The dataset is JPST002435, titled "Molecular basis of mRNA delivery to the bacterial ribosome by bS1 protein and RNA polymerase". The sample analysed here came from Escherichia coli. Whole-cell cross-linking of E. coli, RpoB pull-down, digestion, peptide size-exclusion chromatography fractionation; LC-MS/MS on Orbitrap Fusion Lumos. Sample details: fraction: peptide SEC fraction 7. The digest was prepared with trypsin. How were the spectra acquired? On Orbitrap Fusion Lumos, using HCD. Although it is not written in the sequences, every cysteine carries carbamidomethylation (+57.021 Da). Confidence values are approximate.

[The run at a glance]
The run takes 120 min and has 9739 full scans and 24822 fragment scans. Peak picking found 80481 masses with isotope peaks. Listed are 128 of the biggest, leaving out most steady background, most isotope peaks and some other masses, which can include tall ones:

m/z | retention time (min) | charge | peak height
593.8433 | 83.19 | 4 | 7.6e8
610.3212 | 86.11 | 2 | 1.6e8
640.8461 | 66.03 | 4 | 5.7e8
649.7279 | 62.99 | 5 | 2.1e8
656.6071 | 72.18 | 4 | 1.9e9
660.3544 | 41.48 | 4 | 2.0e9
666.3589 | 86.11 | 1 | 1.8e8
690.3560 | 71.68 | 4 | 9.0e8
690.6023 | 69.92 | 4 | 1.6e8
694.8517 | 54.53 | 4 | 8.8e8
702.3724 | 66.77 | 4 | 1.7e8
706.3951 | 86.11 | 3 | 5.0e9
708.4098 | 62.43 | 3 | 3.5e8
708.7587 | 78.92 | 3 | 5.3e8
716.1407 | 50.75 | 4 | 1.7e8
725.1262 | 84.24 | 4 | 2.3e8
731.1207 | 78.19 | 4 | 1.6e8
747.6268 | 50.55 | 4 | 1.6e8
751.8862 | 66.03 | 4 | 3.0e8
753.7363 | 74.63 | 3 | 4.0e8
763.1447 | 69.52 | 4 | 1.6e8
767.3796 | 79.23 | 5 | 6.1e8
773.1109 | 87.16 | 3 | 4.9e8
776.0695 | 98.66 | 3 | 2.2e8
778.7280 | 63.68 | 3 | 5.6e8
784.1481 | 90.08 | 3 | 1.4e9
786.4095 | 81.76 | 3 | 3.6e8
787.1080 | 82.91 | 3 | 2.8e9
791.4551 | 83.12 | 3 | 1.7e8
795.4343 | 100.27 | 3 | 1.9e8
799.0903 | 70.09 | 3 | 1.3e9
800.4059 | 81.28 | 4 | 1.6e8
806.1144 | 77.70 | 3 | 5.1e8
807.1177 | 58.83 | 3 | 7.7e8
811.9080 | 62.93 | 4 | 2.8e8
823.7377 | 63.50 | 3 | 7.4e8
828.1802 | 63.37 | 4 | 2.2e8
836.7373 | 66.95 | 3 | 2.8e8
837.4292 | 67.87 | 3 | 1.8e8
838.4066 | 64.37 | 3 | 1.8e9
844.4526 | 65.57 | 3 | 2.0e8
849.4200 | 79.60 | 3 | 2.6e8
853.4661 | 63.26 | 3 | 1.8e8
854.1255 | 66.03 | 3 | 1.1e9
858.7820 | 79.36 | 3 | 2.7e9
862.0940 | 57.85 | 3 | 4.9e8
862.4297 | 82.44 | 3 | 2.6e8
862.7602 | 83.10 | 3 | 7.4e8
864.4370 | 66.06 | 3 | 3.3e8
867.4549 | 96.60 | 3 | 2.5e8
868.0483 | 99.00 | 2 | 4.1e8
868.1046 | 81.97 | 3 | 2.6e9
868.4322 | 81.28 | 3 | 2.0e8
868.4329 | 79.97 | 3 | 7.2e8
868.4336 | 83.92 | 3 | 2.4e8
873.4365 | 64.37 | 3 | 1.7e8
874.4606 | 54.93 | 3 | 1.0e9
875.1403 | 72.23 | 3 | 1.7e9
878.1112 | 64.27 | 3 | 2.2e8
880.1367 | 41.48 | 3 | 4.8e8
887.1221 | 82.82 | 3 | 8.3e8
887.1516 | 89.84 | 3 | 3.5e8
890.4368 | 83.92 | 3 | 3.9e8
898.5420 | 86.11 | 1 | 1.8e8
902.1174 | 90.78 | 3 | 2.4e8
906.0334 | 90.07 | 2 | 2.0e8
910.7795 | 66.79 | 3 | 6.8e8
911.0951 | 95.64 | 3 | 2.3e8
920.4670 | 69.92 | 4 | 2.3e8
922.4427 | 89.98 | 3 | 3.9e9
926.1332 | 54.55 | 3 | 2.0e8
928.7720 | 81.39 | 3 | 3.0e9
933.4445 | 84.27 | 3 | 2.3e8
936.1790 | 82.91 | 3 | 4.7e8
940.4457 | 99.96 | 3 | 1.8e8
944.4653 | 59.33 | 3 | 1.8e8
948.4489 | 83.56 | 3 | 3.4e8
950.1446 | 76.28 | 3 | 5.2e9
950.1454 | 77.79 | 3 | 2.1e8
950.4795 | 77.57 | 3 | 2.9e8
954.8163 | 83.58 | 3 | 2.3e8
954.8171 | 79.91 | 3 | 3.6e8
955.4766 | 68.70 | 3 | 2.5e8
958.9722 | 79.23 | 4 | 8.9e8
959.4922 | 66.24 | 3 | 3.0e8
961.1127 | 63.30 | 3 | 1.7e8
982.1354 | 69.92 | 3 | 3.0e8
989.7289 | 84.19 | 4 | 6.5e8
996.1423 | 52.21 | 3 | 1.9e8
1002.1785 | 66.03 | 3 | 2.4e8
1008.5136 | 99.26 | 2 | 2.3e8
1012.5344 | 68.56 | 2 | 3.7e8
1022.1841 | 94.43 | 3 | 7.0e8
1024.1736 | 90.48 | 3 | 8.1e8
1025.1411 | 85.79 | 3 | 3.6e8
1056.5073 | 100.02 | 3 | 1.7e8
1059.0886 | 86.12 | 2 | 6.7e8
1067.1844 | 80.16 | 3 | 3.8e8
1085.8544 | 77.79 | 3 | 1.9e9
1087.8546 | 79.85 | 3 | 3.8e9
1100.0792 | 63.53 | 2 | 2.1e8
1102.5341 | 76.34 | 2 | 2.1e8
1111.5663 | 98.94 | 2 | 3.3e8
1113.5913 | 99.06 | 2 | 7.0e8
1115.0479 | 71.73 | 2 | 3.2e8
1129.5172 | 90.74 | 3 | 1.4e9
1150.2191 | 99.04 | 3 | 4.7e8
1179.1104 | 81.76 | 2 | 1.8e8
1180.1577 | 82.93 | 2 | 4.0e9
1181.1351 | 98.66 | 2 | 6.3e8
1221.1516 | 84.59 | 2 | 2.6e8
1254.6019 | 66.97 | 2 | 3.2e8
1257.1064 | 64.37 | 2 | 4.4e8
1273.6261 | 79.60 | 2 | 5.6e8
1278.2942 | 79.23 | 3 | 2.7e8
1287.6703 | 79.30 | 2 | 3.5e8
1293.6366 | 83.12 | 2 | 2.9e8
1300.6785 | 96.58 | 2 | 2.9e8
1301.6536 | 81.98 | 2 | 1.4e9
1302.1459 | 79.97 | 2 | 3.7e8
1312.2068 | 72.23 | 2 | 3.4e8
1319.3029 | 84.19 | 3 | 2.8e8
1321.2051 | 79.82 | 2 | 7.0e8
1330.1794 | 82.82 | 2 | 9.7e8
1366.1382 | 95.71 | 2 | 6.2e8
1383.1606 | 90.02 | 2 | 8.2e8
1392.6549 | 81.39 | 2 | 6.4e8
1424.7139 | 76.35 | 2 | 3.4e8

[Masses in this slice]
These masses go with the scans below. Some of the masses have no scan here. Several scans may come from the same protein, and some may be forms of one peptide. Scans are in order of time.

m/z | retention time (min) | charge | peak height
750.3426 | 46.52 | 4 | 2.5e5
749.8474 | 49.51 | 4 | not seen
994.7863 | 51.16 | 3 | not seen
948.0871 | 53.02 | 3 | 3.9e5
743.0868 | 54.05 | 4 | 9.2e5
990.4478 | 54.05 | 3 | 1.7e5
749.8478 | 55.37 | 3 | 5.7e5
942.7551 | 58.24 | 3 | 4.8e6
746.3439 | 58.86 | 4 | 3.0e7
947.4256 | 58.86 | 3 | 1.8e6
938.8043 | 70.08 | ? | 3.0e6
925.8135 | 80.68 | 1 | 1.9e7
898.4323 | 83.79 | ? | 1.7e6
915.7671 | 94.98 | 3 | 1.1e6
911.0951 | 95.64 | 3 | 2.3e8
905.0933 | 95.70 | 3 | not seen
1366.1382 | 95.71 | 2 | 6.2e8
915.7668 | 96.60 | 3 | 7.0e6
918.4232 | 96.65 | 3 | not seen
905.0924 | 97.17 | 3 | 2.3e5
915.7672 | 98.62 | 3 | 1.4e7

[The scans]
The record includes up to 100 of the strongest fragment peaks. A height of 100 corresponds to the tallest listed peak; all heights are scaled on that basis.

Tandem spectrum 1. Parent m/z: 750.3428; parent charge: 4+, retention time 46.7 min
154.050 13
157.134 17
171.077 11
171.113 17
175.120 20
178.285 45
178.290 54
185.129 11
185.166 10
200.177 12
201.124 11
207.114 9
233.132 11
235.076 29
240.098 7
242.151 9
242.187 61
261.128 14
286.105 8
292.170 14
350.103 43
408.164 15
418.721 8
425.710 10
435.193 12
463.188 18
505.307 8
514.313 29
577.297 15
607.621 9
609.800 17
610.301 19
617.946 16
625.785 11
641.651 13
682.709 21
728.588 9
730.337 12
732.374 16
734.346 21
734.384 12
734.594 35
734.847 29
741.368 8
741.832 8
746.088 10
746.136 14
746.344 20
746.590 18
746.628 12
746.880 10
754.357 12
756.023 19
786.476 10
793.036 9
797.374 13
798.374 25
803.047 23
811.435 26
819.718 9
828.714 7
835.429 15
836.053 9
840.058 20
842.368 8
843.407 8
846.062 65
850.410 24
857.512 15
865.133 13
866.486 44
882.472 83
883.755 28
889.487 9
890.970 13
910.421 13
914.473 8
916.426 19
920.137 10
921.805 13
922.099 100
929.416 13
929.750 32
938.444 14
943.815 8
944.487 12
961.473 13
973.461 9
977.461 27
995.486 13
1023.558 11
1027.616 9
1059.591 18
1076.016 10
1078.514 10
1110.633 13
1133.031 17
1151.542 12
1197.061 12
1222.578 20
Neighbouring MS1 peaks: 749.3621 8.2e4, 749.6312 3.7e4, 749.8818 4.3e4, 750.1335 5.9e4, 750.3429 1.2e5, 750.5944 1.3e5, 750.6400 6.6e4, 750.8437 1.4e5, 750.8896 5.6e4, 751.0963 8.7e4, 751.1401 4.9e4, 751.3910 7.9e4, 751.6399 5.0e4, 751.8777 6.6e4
Best match: SM[Oxidation]DLE[Methyl]QECEQLREELNETNSETKR
Posterior probability: 0.30
From: DNA-directed RNA polymerase subunit beta' (rpoC, P0A8T8), if the peptide is right
Fragment annotation: {"y22^3": 922.099, "y20^3": 846.062, "b3": 350.103, "prec-CH4SO^4 iso1": 734.594, "prec-CH4SO^4 iso2": 734.847, "b2": 235.076, "y21^3": 883.755, "y19^3": 798.374, "prec-CH4SO^4": 734.346, "y1": 175.120, "prec-NH3^4 iso1": 746.344, "prec-NH3^4 iso2": 746.590, "b4": 463.188, "y18^2": 1133.031, "y7": 835.429, "y6": 734.384, "y19^2": 1197.061, "a4": 435.193, "b2-CH4SO": 171.077, "prec-NH3^4": 746.088, "y9": 1078.514, "y23^4": 728.588, "b3-CH4SO": 286.105}

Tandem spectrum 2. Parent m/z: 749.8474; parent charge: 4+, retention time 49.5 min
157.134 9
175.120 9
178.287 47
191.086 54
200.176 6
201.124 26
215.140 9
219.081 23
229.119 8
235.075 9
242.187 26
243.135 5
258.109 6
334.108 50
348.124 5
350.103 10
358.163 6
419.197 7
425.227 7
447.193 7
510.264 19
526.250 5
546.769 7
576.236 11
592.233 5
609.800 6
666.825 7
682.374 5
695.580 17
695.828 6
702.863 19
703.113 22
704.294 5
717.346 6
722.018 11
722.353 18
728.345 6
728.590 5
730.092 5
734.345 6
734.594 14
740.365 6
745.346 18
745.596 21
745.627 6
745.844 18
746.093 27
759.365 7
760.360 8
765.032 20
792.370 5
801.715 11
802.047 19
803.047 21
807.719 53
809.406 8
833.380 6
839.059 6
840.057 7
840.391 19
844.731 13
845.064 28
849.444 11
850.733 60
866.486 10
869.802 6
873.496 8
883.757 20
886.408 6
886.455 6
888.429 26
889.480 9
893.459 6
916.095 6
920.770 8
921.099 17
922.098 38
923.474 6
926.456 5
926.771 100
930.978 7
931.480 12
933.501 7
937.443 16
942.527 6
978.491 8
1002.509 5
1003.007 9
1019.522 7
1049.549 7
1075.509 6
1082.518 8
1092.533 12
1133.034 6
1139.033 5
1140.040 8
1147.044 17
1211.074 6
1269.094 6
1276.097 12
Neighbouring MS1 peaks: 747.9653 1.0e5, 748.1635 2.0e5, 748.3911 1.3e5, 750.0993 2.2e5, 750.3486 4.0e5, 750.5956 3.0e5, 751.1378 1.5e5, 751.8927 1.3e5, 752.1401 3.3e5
Best match: SMDLEQECE[Methyl]QLREELNETNSE[Methyl]TKR
Posterior probability: 0.60
Could also be: SMDLEQECE[Methyl]QLREELNETNSETK[Methyl]R 0.05; SMDLEQECEQLRE[Methyl]ELNETNSE[Methyl]TKR 0.05; SMDLEQECEQLREE[Methyl]LNETNSE[Methyl]TKR 0.05
Same sequence; the site is what is uncertain.
From: DNA-directed RNA polymerase subunit beta' (rpoC, P0A8T8), if the peptide is right
Fragment annotation, taking the likeliest candidate: {"y22^3": 926.771, "y20^3": 850.733, "a2": 191.086, "y19^3": 807.719, "b3": 334.108, "prec-NH3^4 iso2": 746.093, "internal DL-CO": 201.124, "y21^3": 888.429, "b2": 219.081, "prec-NH3^4": 745.596, "y18^3": 765.032, "prec-NH3^4 iso1": 745.844, "y17^3 iso1": 722.353, "prec-H2O^4": 745.346, "y18^2": 1147.044, "y9": 1092.533, "y15^2 iso1": 931.480, "b5": 576.236, "y7": 849.444, "y17^3": 722.018, "y1": 175.120, "internal LE-CO": 215.140, "y16^2 iso1": 1003.007, "y17^2": 1082.518, "y8": 978.491, "internal DL": 229.119, "y9^2": 546.769, "y7^2": 425.227, "b4": 447.193, "y15^2": 930.978, "a4": 419.197, "internal DLE": 358.163, "y9-NH3": 1075.509, "internal EQ": 258.109, "y19^2": 1211.074, "b6": 704.294, "internal LE": 243.135, "y16^2": 1002.509}

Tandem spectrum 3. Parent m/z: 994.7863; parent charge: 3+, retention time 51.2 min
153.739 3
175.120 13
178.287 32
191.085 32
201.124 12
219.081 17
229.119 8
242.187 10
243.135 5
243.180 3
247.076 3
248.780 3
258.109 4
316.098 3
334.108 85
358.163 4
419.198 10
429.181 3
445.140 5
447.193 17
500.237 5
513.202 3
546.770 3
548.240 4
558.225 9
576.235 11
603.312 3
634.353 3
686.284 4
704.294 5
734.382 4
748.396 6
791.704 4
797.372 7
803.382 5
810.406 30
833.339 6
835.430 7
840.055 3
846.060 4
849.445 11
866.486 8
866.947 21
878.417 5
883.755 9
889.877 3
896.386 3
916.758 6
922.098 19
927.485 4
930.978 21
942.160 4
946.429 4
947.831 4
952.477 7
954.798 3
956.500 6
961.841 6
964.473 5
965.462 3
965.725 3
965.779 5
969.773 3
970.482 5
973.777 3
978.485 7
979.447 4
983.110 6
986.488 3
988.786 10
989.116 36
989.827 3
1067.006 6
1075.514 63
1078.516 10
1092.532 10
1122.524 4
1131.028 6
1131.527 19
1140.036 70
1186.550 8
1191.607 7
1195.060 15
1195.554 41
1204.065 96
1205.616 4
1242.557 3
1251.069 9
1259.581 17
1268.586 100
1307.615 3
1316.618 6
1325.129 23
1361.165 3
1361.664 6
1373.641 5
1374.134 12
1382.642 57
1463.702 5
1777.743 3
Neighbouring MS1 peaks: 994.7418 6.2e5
Best match: SMDLEQECEQLREELNETNSE[Methyl]TKR
Posterior probability: 0.75
Could also be: SMDLEQECEQLREELNETNSETK[Methyl]R 0.10
Same sequence; the site is what is uncertain.
From: DNA-directed RNA polymerase subunit beta' (rpoC, P0A8T8)
Fragment annotation, taking the likeliest candidate: {"y20^2": 1268.586, "y19^2": 1204.065, "b3": 334.108, "y18^2": 1140.036, "y17^2": 1075.514, "y22^2": 1382.642, "y19-NH3^2": 1195.554, "prec-NH3^3": 989.116, "a2": 191.085, "y13^2": 810.406, "y21^2": 1325.129, "y14^2": 866.947, "y15^2": 930.978, "y22^3": 922.098, "y18-NH3^2": 1131.527, "b4": 447.193, "b2": 219.081, "y20-H2O^2": 1259.581, "y19-H2O^2": 1195.060, "y1": 175.120, "y22-NH3^2": 1374.134, "internal DL-CO": 201.124, "y7": 849.445, "b5": 576.235, "y9": 1092.532, "prec-H2O^3": 988.786, "a4": 419.198, "y21^3": 883.755, "b5-H2O": 558.225, "internal DL": 229.119, "y8": 978.485, "y18-H2O^2": 1131.028, "b7": 833.339, "y17-NH3^2": 1067.006, "y6": 748.396, "b6": 704.294, "y23^3": 965.779, "y12": 1463.702, "internal LE": 243.135, "internal LEQE": 500.237, "y22-H2O^2": 1373.641, "a5": 548.240, "b6-H2O": 686.284, "y10": 1205.616, "internal DLE": 358.163, "internal EQ": 258.109, "b4-H2O": 429.181, "y10^2": 603.312, "y16-H2O^2": 986.488, "y9^2": 546.770, "y5": 634.353, "b14": 1777.743, "internal MD": 247.076, "b3-H2O": 316.098}

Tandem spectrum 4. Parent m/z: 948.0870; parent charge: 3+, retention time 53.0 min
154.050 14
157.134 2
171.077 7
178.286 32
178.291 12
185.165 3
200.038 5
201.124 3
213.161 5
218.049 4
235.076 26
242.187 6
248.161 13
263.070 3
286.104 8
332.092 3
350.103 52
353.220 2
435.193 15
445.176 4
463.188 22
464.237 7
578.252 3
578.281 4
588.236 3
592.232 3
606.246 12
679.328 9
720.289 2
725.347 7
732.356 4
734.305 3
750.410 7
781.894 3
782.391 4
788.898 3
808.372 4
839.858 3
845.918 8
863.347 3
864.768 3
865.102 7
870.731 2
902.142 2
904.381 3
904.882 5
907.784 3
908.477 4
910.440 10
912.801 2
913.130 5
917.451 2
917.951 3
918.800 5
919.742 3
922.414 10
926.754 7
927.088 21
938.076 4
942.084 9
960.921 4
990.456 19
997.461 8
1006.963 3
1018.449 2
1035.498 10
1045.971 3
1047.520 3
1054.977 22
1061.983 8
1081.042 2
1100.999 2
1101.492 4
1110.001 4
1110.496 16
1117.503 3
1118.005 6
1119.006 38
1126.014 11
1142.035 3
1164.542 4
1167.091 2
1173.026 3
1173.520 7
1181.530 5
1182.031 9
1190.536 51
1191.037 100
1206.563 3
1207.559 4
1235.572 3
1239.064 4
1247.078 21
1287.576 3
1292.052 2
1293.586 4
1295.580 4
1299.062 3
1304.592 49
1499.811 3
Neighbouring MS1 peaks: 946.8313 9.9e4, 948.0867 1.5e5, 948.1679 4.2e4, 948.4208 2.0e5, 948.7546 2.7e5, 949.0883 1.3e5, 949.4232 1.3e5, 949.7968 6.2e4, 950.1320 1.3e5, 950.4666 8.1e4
Best match: SM[Oxidation]DLE[Methyl]QECEQLREELNETNSETK
Posterior probability: 0.90
From: DNA-directed RNA polymerase subunit beta' (rpoC, P0A8T8)
Fragment annotation: {"y19^2 iso1": 1191.037, "b3": 350.103, "y19^2": 1190.536, "y21^2": 1304.592, "y18^2": 1119.006, "b2": 235.076, "y17^2": 1054.977, "b4": 463.188, "y20^2": 1247.078, "prec-CH4SO^3 iso1": 927.088, "y16^2": 990.456, "y18-NH3^2": 1110.496, "a4": 435.193, "y2": 248.161, "b5": 606.246, "y9": 1035.498, "y8": 922.414, "y15^2": 910.440, "y19-NH3^2": 1182.031, "prec-H2O^3": 942.084, "y6": 679.328, "b3-CH4SO": 286.104, "y14^2": 845.918, "prec-CH4SO^3": 926.754, "b2-CH4SO": 171.077, "y12^2": 725.347, "y4": 464.237, "b14^2 iso1": 904.882, "y19-H2O^2": 1181.530, "b15^2": 960.921, "y7": 808.372, "y11": 1293.586, "y21-H2O^2": 1295.580, "y10": 1164.542, "y13^2 iso1": 782.391, "b4-H2O": 445.176, "y18-H2O^2": 1110.001, "y5": 578.281, "b14^2": 904.381, "b7": 863.347, "internal M[Oxidation]D": 263.070, "a5": 578.252, "y13^2": 781.894, "b3-H2O": 332.092, "y17-H2O^2": 1045.971, "b5-H2O": 588.236, "b13^2": 839.858, "b6": 734.305}

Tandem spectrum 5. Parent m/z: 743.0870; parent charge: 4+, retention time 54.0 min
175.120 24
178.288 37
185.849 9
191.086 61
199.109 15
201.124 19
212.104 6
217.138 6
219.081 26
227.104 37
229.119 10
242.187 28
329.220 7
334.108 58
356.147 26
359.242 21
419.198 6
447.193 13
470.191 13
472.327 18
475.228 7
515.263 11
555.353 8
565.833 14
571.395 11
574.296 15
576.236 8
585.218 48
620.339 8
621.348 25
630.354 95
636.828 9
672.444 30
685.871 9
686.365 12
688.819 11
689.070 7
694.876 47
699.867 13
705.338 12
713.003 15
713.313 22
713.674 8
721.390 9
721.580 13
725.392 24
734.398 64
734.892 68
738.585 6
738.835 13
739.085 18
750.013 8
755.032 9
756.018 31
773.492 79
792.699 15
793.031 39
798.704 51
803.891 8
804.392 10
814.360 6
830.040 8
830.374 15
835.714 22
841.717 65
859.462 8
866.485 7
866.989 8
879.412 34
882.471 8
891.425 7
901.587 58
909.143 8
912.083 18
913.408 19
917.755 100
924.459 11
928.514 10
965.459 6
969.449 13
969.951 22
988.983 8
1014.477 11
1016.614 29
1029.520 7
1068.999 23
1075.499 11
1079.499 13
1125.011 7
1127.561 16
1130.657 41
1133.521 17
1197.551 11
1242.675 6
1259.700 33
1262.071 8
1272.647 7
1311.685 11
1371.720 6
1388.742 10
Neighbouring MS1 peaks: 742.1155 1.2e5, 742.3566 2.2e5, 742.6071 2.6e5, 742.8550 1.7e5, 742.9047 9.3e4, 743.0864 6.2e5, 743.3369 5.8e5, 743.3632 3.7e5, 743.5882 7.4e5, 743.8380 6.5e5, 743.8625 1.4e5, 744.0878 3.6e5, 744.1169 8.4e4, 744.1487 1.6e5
Best match: SMDLEQECEQLREELNETN[Deamidated]SETKR
Posterior probability: 0.85
Could also be: SMDLEQECEQLREELN[Deamidated]ETNSETKR 0.05
Same sequence; the site is what is uncertain.
From: DNA-directed RNA polymerase subunit beta' (rpoC, P0A8T8)
Fragment annotation, taking the likeliest candidate: {"y22^3": 917.755, "y20^3": 841.717, "a2": 191.086, "b3": 334.108, "y19^3": 798.704, "y21^3": 879.412, "y18^3": 756.018, "b2": 219.081, "y1": 175.120, "y17^2": 1068.999, "prec-NH3^4 iso1": 739.085, "y18^2": 1133.521, "y17^3": 713.003, "b4": 447.193, "y9": 1079.499, "prec-NH3^4": 738.835, "y19^2": 1197.551, "y15^2": 924.459, "y13^2 iso1": 804.392, "b5": 576.236, "y5": 620.339, "y20^2": 1262.071, "y16^2": 988.983, "y13^2": 803.891, "y18-NH3^2": 1125.011, "a4": 419.198, "prec-H2O^4": 738.585, "y8": 965.459}

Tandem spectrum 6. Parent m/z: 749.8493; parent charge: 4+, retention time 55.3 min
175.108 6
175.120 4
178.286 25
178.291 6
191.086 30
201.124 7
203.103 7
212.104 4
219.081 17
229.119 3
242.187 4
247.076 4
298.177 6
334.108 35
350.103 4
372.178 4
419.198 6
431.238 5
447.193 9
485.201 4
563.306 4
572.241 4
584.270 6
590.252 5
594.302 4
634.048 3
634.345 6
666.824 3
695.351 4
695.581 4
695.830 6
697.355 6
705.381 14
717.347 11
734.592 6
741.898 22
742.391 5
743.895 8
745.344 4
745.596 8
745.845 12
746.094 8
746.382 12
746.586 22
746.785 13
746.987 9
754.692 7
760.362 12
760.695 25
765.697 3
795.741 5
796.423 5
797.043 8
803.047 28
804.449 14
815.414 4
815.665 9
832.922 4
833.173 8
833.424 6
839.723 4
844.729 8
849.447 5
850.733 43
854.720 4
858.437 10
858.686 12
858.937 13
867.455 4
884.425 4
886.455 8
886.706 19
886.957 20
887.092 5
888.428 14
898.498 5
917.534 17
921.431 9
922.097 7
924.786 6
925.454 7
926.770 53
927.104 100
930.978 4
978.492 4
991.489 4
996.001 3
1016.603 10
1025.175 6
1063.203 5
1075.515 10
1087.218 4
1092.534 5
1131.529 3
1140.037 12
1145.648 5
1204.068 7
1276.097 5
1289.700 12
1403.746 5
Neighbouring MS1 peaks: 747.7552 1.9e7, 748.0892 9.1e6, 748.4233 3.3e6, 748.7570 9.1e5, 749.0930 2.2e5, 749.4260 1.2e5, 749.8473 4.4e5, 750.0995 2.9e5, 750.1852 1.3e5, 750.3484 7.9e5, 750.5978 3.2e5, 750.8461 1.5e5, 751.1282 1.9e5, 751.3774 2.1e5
Against scan 5, the neutral mass is about 27.05 Da heavier. Shared peaks include that scan's b2, b3, b4 and y1. Shifted by that mass, divided by the ion's charge: scan 5's y20^3 to 850.733, y21^3 to 888.428, y22^3 to 926.770.
Best match: SMDLE[Methyl]QECEQLREELNETNSE[Methyl]TKR
Posterior probability: 0.75
Could also be: SMDLE[Methyl]QECEQLREELNETNSETK[Methyl]R 0.10
Same sequence; the site is what is uncertain.
From: DNA-directed RNA polymerase subunit beta' (rpoC, P0A8T8)
Fragment annotation, taking the likeliest candidate: {"y22^3 iso1": 927.104, "y22^3": 926.770, "y20^3": 850.733, "b3": 334.108, "a2": 191.086, "y19^3": 803.047, "y18^3 iso1": 760.695, "b2": 219.081, "y21^3": 888.428, "y14-NH3^2 iso1": 858.937, "prec-NH3^4 iso1": 745.845, "y18^3": 760.362, "y18^2": 1140.037, "y17^3": 717.347, "y14-NH3^2": 858.437, "y17^2": 1075.515, "b4": 447.193, "prec-NH3^4 iso2": 746.094, "prec-NH3^4": 745.596, "y19^2": 1204.068, "a4": 419.198, "y9": 1092.534, "y7": 849.447, "b5": 590.252, "internal DLE[Methyl]": 372.178, "prec-H2O^4": 745.344, "y8": 978.492, "b5-H2O": 572.241, "y1": 175.120, "y10-H2O^2": 594.302, "y15^2": 930.978, "y18-NH3^2": 1131.529}

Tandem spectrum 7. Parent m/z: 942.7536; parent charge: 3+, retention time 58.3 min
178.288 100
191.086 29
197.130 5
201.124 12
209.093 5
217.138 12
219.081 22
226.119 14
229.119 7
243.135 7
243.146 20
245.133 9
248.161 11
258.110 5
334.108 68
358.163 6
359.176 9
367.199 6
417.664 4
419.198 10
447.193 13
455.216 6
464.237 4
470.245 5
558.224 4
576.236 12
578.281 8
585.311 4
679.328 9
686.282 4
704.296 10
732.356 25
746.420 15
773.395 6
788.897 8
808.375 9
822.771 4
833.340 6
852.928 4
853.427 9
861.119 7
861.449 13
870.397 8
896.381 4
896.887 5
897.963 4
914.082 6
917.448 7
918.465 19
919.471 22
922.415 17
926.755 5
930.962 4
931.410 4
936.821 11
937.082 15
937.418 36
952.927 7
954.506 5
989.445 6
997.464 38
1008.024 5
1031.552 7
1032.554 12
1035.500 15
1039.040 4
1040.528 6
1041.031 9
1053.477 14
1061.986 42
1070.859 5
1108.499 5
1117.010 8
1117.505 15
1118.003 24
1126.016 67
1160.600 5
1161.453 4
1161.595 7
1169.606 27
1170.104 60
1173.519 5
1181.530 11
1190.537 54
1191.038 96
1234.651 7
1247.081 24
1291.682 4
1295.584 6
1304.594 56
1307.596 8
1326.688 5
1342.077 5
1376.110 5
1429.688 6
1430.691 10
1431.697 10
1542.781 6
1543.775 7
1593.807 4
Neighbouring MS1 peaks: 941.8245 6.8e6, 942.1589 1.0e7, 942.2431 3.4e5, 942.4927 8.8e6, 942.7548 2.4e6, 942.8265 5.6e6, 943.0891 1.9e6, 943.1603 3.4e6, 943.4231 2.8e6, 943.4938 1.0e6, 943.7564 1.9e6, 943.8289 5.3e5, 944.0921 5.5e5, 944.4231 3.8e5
Best match: SMDLEQECEQLREE[Methyl]LNETNSETK
Posterior probability: 0.45
Could also be: SMDLEQECEQLRE[Methyl]ELNETNSETK 0.40
Same sequence; the site is what is uncertain.
From: DNA-directed RNA polymerase subunit beta' (rpoC, P0A8T8)
Fragment annotation, taking the likeliest candidate: {"y19^2 iso1": 1191.038, "b3": 334.108, "y18^2": 1126.016, "y21^2": 1304.594, "y19^2": 1190.537, "y17^2": 1061.986, "y16^2": 997.464, "prec-NH3^3 iso1": 937.418, "a2": 191.086, "y12^2": 732.356, "y18-NH3^2 iso1": 1118.003, "y20^2": 1247.081, "b2": 219.081, "y8": 922.415, "y18-NH3^2": 1117.505, "prec-NH3^3": 937.082, "y9": 1035.500, "y17-NH3^2": 1053.477, "b4": 447.193, "b5": 576.236, "internal DL-CO": 201.124, "y2": 248.161, "y19-H2O^2": 1181.530, "a4": 419.198, "b6": 704.296, "y6": 679.328, "y7": 808.375, "y13^2": 788.897, "y18-H2O^2": 1117.010, "y11": 1307.596, "y5": 578.281, "b15^2": 952.927, "internal LE": 243.135, "y15^2": 917.448, "internal DL": 229.119, "b7": 833.340, "internal DLE": 358.163, "y21-H2O^2": 1295.584, "b14^2 iso1": 896.887, "internal EQ": 258.110, "b5-H2O": 558.224, "b6-H2O": 686.282, "y4": 464.237, "y14^2": 852.928, "b14^2": 896.381}

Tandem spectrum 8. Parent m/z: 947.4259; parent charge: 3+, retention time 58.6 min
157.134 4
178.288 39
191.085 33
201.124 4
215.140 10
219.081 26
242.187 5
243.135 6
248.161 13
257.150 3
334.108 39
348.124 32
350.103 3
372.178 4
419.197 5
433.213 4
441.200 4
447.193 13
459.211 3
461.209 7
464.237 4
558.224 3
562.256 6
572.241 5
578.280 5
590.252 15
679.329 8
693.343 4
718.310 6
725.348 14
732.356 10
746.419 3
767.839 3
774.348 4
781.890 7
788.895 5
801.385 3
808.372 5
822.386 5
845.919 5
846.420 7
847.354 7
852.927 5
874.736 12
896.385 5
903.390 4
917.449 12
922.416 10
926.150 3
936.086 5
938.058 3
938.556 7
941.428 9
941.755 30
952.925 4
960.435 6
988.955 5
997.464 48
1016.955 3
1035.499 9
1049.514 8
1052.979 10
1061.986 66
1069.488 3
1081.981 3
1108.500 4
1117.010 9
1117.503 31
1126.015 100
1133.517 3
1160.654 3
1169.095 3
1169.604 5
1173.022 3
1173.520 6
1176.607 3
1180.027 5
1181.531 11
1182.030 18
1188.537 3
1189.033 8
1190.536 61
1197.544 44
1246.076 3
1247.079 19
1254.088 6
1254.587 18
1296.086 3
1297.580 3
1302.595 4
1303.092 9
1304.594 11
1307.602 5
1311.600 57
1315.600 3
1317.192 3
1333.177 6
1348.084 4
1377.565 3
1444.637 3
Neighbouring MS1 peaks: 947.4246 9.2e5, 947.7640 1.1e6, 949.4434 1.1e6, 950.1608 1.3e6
Best match: SMDLE[Methyl]QECEQLREE[Methyl]LNETNSETK
Posterior probability: 0.30
Could also be: SMDLE[Methyl]QECEQLRE[Methyl]ELNETNSETK 0.30; SMD[Methyl]LEQECEQLRE[Methyl]ELNETNSETK 0.10; SMD[Methyl]LEQECEQLREE[Methyl]LNETNSETK 0.10
Same sequence; the site is what is uncertain.
From: DNA-directed RNA polymerase subunit beta' (rpoC, P0A8T8), if the peptide is right
Fragment annotation, taking the likeliest candidate: {"y18^2": 1126.015, "y17^2": 1061.986, "y21^2": 1311.600, "y16^2": 997.464, "y19^2": 1197.544, "b3": 334.108, "a2": 191.085, "y18-NH3^2": 1117.503, "prec-NH3^3": 941.755, "b2": 219.081, "b5": 590.252, "b4": 447.193, "y2": 248.161, "y15^2": 917.449, "y21^3": 874.736, "y12^2": 732.356, "y8": 922.416, "y17-H2O^2": 1052.979, "prec-H2O^3": 941.428, "y21-NH3^2": 1303.092, "y18-H2O^2": 1117.010, "y9": 1035.499, "b19^2": 1189.033, "y6": 679.329, "b7": 847.354, "b6": 718.310, "y20^2": 1254.088, "a5": 562.256, "b5-H2O": 572.241, "y5": 578.280, "y13^2": 788.895, "b19-H2O^2": 1180.027, "y14^2": 852.927, "y16-NH3^2": 988.955, "a4": 419.197, "y11": 1307.602, "y7": 808.372, "y21-H2O^2": 1302.595, "internal DLE[Methyl]": 372.178, "y4": 464.237, "b14^2": 903.390, "y19-H2O^2": 1188.537, "b16^2": 1016.955, "internal LE[Methyl]": 257.150, "b11": 1377.565}

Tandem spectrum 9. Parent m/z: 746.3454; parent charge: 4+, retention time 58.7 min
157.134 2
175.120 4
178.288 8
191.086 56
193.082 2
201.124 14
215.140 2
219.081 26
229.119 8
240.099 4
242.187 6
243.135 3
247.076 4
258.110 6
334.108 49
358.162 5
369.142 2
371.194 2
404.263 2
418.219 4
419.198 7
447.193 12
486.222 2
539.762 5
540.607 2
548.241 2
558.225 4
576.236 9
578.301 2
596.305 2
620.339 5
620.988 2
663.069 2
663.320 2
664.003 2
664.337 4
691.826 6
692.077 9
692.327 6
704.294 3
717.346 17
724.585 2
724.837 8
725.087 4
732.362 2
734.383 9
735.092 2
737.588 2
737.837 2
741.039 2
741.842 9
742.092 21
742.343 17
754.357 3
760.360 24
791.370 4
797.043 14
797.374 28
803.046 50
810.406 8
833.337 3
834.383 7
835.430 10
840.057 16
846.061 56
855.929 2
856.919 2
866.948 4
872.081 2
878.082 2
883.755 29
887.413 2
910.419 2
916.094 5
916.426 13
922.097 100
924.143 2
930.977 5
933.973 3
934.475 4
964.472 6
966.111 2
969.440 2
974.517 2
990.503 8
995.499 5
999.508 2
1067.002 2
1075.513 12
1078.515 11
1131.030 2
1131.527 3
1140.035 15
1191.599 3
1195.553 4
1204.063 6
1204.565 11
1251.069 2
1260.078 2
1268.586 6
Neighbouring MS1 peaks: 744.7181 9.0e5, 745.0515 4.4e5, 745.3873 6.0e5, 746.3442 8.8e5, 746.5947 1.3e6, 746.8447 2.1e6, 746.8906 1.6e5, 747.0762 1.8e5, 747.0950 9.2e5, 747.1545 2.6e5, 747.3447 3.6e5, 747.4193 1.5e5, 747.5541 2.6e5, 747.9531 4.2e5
Best match: SMDLEQECEQLRE[Methyl]ELNETNSETKR
Posterior probability: 0.40
Could also be: SMDLEQECEQLREE[Methyl]LNETNSETKR 0.40; SMDLEQECEQLR[Methyl]EELNETNSETKR 0.10
Same sequence; the site is what is uncertain.
From: DNA-directed RNA polymerase subunit beta' (rpoC, P0A8T8)
Fragment annotation, taking the likeliest candidate: {"y22^3": 922.097, "y20^3": 846.061, "a2": 191.086, "y19^3": 803.046, "b3": 334.108, "y21^3": 883.755, "b2": 219.081, "y18^3": 760.360, "prec-NH3^4": 742.092, "prec-NH3^4 iso1": 742.343, "y17^3": 717.346, "y18^2": 1140.035, "internal DL-CO": 201.124, "y17^2": 1075.513, "b4": 447.193, "y9": 1078.515, "y19^2 iso1": 1204.565, "y7": 835.430, "prec-H2O^4": 741.842, "b5": 576.236, "y6": 734.383, "y22^4 iso1": 692.077, "internal DL": 229.119, "y13^2": 810.406, "a4": 419.198, "internal EQ": 258.110, "y22^4 iso2": 692.327, "y20^2": 1268.586, "y22^4": 691.826, "y19^2": 1204.063, "y8": 964.472, "y16^2": 995.499, "internal DLE": 358.162, "y15^2": 930.977, "y5": 620.339, "y9^2": 539.762, "y14^2": 866.948, "y19-NH3^2": 1195.553, "internal EQ-H2O": 240.099, "y1": 175.120, "b5-H2O": 558.225, "y7^2": 418.219, "y16^3 iso1": 664.337, "internal MD": 247.076, "b7": 833.337, "y18-NH3^2": 1131.527, "y10": 1191.599, "b6": 704.294, "internal LE": 243.135, "y20-NH3^2": 1260.078, "y15^3": 620.988, "internal LEQ": 371.194, "y10^2": 596.305, "y21^4 iso1": 663.320, "y3": 404.263, "a5": 548.241, "y16^3": 664.003, "y14^3": 578.301, "y17-NH3^2": 1067.002, "internal LE-CO": 215.140, "y23^4": 724.585, "y12^2": 732.362, "internal DLEQ": 486.222, "y18-H2O^2": 1131.030, "y13^3": 540.607, "y21^4": 663.069}

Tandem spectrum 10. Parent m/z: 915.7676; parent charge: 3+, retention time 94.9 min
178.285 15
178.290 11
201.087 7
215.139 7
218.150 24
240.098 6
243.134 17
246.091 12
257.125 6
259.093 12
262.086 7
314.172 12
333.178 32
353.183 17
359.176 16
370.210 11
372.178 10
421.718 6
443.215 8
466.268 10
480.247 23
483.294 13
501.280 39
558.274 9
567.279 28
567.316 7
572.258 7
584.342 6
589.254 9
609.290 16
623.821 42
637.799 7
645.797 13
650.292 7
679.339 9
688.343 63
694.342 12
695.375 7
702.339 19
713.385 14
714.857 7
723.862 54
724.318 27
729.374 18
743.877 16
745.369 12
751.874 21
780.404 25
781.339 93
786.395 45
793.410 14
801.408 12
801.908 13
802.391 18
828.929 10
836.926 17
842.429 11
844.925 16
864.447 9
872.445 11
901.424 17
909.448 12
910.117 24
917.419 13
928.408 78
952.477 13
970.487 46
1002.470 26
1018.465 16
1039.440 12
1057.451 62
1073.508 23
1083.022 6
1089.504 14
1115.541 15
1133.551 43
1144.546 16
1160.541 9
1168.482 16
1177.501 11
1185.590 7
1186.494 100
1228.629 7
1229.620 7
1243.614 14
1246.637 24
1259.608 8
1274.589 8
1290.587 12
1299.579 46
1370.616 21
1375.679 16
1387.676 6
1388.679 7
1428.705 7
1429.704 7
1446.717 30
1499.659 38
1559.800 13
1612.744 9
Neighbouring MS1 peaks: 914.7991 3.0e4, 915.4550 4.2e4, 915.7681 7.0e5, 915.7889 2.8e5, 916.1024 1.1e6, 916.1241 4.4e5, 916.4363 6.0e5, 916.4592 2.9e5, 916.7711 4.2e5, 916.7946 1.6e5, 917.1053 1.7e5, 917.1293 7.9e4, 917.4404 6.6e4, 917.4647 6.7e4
Best match: unassigned

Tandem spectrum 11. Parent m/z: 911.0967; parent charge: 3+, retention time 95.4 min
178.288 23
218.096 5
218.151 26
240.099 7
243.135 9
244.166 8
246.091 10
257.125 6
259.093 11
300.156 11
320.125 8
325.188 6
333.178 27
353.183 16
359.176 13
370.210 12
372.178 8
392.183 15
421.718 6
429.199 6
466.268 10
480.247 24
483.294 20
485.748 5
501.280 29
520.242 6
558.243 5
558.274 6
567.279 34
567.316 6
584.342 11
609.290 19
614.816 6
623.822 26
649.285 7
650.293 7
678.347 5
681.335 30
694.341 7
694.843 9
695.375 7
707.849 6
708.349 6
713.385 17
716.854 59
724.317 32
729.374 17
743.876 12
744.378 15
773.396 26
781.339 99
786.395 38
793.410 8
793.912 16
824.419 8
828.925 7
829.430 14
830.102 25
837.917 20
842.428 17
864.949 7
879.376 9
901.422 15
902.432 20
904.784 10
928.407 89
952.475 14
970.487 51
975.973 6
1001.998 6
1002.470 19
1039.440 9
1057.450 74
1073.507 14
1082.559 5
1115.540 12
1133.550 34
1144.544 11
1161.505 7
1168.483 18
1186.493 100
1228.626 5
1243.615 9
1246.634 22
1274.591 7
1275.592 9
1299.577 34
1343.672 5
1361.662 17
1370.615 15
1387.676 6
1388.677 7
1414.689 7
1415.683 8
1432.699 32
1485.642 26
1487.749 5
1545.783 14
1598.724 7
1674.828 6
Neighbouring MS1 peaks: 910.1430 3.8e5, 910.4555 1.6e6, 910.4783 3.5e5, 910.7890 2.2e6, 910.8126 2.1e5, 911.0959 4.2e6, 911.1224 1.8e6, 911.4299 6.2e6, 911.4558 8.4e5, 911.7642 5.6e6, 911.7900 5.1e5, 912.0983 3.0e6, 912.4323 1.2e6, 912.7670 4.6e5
Best match: QQILTEEQYLDALEEFGDEFDAK
Posterior probability: 0.99
From: DNA-directed RNA polymerase subunit beta' (rpoC, P0A8T8)
Fragment annotation: {"y10": 1186.493, "y7": 781.339, "y8": 928.407, "y9": 1057.450, "b8": 970.487, "b9": 1133.550, "y11": 1299.577, "b12": 1432.699, "y6": 724.317, "y3": 333.178, "y13": 1485.642, "y2": 218.151, "y4": 480.247, "b10": 1246.634, "b4": 483.294, "y5": 609.290, "y10-H2O": 1168.483, "b7": 842.428, "b11": 1361.662, "b6": 713.385, "b3-NH3": 353.183, "y12": 1370.615, "internal YLD": 392.183, "b8-H2O": 952.475, "b13": 1545.783, "b9-H2O": 1115.540, "b3": 370.210, "b5": 584.342, "internal EE": 259.093, "internal LDA": 300.156, "b4-NH3": 466.268, "y9-H2O": 1039.440, "internal LE": 243.135, "internal LEE": 372.178, "b12-NH3": 1415.683, "internal FGD": 320.125, "b7-H2O": 824.419, "b6-H2O": 695.375, "y14": 1598.724, "y11^2": 650.293, "b12-H2O": 1414.689, "b2-NH3": 240.099, "b2": 257.125, "internal DALE": 429.199, "internal QYLD": 520.242, "b5-NH3": 567.316, "b14": 1674.828, "b10-H2O": 1228.626}

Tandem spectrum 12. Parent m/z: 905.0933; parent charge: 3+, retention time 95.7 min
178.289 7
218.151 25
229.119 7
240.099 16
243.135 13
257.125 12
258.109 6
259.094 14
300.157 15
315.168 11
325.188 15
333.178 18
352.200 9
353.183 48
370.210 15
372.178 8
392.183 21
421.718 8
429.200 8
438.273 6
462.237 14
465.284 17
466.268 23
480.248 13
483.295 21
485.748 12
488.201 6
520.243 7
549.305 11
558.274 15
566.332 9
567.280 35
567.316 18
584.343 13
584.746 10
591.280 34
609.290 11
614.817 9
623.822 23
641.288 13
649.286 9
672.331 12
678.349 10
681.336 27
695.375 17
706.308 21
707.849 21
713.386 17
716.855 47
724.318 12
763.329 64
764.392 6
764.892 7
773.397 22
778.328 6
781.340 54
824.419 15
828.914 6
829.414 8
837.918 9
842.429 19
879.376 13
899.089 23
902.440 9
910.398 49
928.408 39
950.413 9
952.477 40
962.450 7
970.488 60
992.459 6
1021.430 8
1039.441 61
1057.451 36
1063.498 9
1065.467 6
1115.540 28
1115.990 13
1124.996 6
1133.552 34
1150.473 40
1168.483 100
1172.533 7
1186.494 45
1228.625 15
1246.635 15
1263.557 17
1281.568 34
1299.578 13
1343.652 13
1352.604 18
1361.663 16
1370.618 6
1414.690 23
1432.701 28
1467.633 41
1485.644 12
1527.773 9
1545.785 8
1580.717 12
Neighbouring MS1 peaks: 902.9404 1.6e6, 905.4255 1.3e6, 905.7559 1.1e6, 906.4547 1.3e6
Best match: QQILTEEQYLDALEE[Dehydrated]FGDEFDAK
Posterior probability: 0.40
Could also be: QQILTEEQYLDALEEFGD[Dehydrated]EFDAK 0.30; QQILTEEQYLDALE[Dehydrated]EFGDEFDAK 0.10; QQILTEEQYLDALEEFGDE[Dehydrated]FDAK 0.05
Same sequence; the site is what is uncertain.
From: DNA-directed RNA polymerase subunit beta' (rpoC, P0A8T8)
Fragment annotation, taking the likeliest candidate: {"y10": 1168.483, "y7-H2O": 763.329, "y9": 1039.441, "b8": 970.488, "y7": 781.340, "y8-H2O": 910.398, "b3-NH3": 353.183, "y13": 1467.633, "y10-H2O": 1150.473, "b8-H2O": 952.477, "y8": 928.408, "y5-H2O": 591.280, "b9": 1133.552, "y11": 1281.568, "b12": 1432.701, "b9-H2O": 1115.540, "y2": 218.151, "prec-H2O^3": 899.089, "b4-NH3": 466.268, "b12-H2O": 1414.690, "internal YLD": 392.183, "y6-H2O": 706.308, "b4": 483.295, "b7": 842.429, "y3": 333.178, "b5-NH3": 567.316, "y12": 1352.604, "b6-H2O": 695.375, "b6": 713.386, "b4-H2O": 465.284, "y11-H2O": 1263.557, "b2-NH3": 240.099, "b11": 1361.663, "b10": 1246.635, "b10-H2O": 1228.625, "b3": 370.210, "internal LDA": 300.157, "b7-H2O": 824.419, "y4-H2O": 462.237, "internal EE": 259.094, "y4": 480.248, "b11-H2O": 1343.652, "y11^2": 641.288, "internal LE": 243.135, "y19^2": 1115.990, "b5": 584.343, "y6": 724.318, "y14": 1580.717, "b2": 257.125, "y5": 609.290, "y3-H2O": 315.168, "y10^2": 584.746, "b3-H2O": 352.200, "b13-H2O": 1527.773, "b5-H2O": 566.332, "y9-H2O": 1021.430, "b13": 1545.785, "internal DALE": 429.200, "y20^2": 1172.533, "internal LD": 229.119, "internal QYLD": 520.243, "internal EQ": 258.109, "y18^2": 1065.467, "internal TEEQ": 488.201}

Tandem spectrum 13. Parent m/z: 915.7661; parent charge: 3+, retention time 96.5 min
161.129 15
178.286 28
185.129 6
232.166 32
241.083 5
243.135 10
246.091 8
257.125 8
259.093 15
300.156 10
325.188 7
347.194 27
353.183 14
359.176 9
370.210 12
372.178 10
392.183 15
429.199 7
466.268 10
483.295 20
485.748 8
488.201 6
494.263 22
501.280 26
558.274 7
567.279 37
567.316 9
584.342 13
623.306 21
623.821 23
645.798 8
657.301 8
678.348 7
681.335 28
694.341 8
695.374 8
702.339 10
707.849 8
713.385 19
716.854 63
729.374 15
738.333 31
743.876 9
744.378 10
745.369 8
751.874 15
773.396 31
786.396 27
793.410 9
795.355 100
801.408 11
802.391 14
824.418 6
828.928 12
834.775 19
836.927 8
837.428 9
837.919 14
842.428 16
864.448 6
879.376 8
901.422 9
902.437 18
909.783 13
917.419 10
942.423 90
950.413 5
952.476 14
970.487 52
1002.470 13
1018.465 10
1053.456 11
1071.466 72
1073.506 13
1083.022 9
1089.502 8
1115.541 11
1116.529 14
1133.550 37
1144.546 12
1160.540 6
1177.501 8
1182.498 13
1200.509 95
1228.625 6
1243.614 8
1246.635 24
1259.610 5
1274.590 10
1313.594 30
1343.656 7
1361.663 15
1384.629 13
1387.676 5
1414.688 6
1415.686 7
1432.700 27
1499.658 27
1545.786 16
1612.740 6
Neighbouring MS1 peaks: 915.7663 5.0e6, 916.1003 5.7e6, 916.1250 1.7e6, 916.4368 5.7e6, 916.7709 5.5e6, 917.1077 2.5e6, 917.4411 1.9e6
Best match: not identified

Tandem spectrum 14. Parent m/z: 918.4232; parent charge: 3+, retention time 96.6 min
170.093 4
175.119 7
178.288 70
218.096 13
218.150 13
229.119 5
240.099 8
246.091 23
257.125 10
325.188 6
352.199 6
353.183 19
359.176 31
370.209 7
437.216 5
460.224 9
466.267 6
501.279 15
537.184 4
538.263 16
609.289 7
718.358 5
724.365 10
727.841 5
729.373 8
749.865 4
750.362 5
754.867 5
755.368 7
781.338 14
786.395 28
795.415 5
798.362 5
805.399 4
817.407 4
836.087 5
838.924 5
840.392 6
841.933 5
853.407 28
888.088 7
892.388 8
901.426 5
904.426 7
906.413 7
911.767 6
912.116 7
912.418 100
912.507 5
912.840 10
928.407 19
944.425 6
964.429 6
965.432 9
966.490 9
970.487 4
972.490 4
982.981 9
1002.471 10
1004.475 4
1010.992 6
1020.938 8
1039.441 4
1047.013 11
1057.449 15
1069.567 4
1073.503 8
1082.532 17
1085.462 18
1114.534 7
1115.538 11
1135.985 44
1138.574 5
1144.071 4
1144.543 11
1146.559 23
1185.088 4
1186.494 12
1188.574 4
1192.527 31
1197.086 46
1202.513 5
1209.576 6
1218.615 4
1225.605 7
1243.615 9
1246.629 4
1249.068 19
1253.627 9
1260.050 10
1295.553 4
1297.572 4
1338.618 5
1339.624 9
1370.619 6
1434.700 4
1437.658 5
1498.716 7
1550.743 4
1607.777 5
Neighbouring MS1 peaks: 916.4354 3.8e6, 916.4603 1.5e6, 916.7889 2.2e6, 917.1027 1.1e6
Against scan 11, this peptide measures about 21.98 Da heavier. Shared peaks include scan 11's b10, y2, y5, y7, y8, y9, y10 and y12.
Best match: QQILTEEQYLDALEEFGDEFDAK with a sodium ion in place of a proton (+21.982 Da) (unlocalised)
Posterior probability: 0.90
From: DNA-directed RNA polymerase subunit beta' (rpoC, P0A8T8)
Fragment annotation: {"prec-H2O^3": 912.418, "y19^2": 1135.985, "y20^2": 1192.527, "y21^2": 1249.068, "y8": 928.407, "b3-NH3": 353.183, "y18^2": 1085.462, "y9": 1057.449, "y7": 781.338, "y2": 218.150, "y10": 1186.494, "b9-H2O": 1115.538, "b2": 257.125, "y17^2": 1020.938, "b2-NH3": 240.099, "y15^2": 892.388, "b3": 370.209, "y5": 609.289, "b3-H2O": 352.199, "y12": 1370.619, "b4-NH3": 466.267, "b12-NH3": 1437.658, "y9-H2O": 1039.441, "b8": 970.487, "b10": 1246.629, "b13-NH3": 1550.743}

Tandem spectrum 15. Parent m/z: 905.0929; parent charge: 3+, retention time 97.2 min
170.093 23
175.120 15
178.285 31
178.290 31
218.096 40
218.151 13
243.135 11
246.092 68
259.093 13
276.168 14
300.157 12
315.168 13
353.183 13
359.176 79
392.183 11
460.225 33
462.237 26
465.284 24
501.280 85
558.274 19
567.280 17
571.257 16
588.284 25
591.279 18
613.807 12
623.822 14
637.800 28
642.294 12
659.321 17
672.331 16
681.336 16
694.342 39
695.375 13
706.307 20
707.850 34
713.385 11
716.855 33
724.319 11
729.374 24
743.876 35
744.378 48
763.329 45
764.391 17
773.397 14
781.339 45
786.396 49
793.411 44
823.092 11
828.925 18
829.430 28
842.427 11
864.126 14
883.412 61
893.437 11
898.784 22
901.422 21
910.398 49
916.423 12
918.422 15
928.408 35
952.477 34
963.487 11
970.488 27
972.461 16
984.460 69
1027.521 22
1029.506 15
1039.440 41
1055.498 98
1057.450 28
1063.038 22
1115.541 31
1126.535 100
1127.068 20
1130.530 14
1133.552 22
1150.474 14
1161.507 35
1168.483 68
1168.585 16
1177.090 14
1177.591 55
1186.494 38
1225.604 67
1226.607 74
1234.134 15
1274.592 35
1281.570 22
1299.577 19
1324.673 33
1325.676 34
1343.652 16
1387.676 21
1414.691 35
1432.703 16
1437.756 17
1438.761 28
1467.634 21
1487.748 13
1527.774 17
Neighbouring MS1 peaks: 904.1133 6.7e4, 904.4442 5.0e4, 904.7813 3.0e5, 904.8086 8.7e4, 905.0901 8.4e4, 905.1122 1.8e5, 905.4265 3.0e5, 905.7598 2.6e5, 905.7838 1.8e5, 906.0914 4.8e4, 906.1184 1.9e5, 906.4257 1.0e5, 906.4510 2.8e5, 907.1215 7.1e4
Best match: no reliable match

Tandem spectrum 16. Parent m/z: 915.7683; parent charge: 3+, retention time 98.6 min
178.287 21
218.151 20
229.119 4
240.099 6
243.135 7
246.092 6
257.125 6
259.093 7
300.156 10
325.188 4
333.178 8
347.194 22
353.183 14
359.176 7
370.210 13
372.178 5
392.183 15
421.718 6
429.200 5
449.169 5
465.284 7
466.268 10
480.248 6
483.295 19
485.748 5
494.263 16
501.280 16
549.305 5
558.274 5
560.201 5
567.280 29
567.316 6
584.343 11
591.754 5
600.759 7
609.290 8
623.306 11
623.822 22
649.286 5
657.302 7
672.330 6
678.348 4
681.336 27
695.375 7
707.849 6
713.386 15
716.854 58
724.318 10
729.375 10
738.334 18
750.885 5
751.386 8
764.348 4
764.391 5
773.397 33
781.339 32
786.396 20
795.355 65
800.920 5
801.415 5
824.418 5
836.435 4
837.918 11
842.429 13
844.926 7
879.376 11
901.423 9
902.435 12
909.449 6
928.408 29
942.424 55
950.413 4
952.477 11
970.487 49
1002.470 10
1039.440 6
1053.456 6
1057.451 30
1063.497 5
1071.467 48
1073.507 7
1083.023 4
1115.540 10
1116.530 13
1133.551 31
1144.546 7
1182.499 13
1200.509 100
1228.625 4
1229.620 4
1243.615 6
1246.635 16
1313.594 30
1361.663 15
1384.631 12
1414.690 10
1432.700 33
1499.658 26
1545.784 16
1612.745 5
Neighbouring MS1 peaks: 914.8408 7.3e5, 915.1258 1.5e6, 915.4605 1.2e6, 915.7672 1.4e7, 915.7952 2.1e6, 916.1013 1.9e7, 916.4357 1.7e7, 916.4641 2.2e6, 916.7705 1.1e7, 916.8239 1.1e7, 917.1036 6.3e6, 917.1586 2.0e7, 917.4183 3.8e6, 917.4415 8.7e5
Best match: no peptide assigned

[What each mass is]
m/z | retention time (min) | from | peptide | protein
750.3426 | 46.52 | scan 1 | SM[Oxidation]DLE[Methyl]QECEQLREELNETNSETKR (only a guess) | rpoC, if the peptide is right
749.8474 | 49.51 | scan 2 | SMDLEQECE[Methyl]QLREELNETNSE[Methyl]TKR (uncertain) | rpoC, if the peptide is right
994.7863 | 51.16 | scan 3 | SMDLEQECEQLREELNETNSE[Methyl]TKR (site uncertain) | rpoC
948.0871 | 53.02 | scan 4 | SM[Oxidation]DLE[Methyl]QECEQLREELNETNSETK | rpoC
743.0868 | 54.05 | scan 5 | SMDLEQECEQLREELNETN[Deamidated]SETKR (site uncertain) | rpoC
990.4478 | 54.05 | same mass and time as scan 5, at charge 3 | SMDLEQECEQLREELNETN[Deamidated]SETKR (site uncertain) | rpoC
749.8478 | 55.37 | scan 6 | SMDLE[Methyl]QECEQLREELNETNSE[Methyl]TKR (site uncertain) | rpoC
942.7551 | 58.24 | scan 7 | SMDLEQECEQLREE[Methyl]LNETNSETK (site uncertain) | rpoC
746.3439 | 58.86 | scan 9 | SMDLEQECEQLRE[Methyl]ELNETNSETKR (site uncertain) | rpoC
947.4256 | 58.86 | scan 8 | SMDLE[Methyl]QECEQLREE[Methyl]LNETNSETK (only a guess) | rpoC, if the peptide is right
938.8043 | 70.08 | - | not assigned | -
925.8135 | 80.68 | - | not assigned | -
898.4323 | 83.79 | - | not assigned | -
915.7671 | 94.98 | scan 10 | not assigned | -
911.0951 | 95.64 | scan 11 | QQILTEEQYLDALEEFGDEFDAK | rpoC
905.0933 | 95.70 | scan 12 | QQILTEEQYLDALEE[Dehydrated]FGDEFDAK (site uncertain) | rpoC
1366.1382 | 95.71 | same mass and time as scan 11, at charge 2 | QQILTEEQYLDALEEFGDEFDAK | rpoC
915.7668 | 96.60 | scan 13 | not assigned | -
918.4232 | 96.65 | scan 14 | QQILTEEQYLDALEEFGDEFDAK with a sodium ion in place of a proton (+21.982 Da); the site is not settled | rpoC
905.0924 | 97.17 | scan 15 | not assigned | -
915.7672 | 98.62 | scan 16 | not assigned | -

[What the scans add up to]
- Scans 3, 4, 5, 6, 7, 9, 11, 12 and 14: 3 peptides of DNA-directed RNA polymerase subunit beta' (rpoC, P0A8T8). These scans cover residues 157-179 and 191-214 of its 1407 residues. Scans 1, 2 and 8 may belong here too.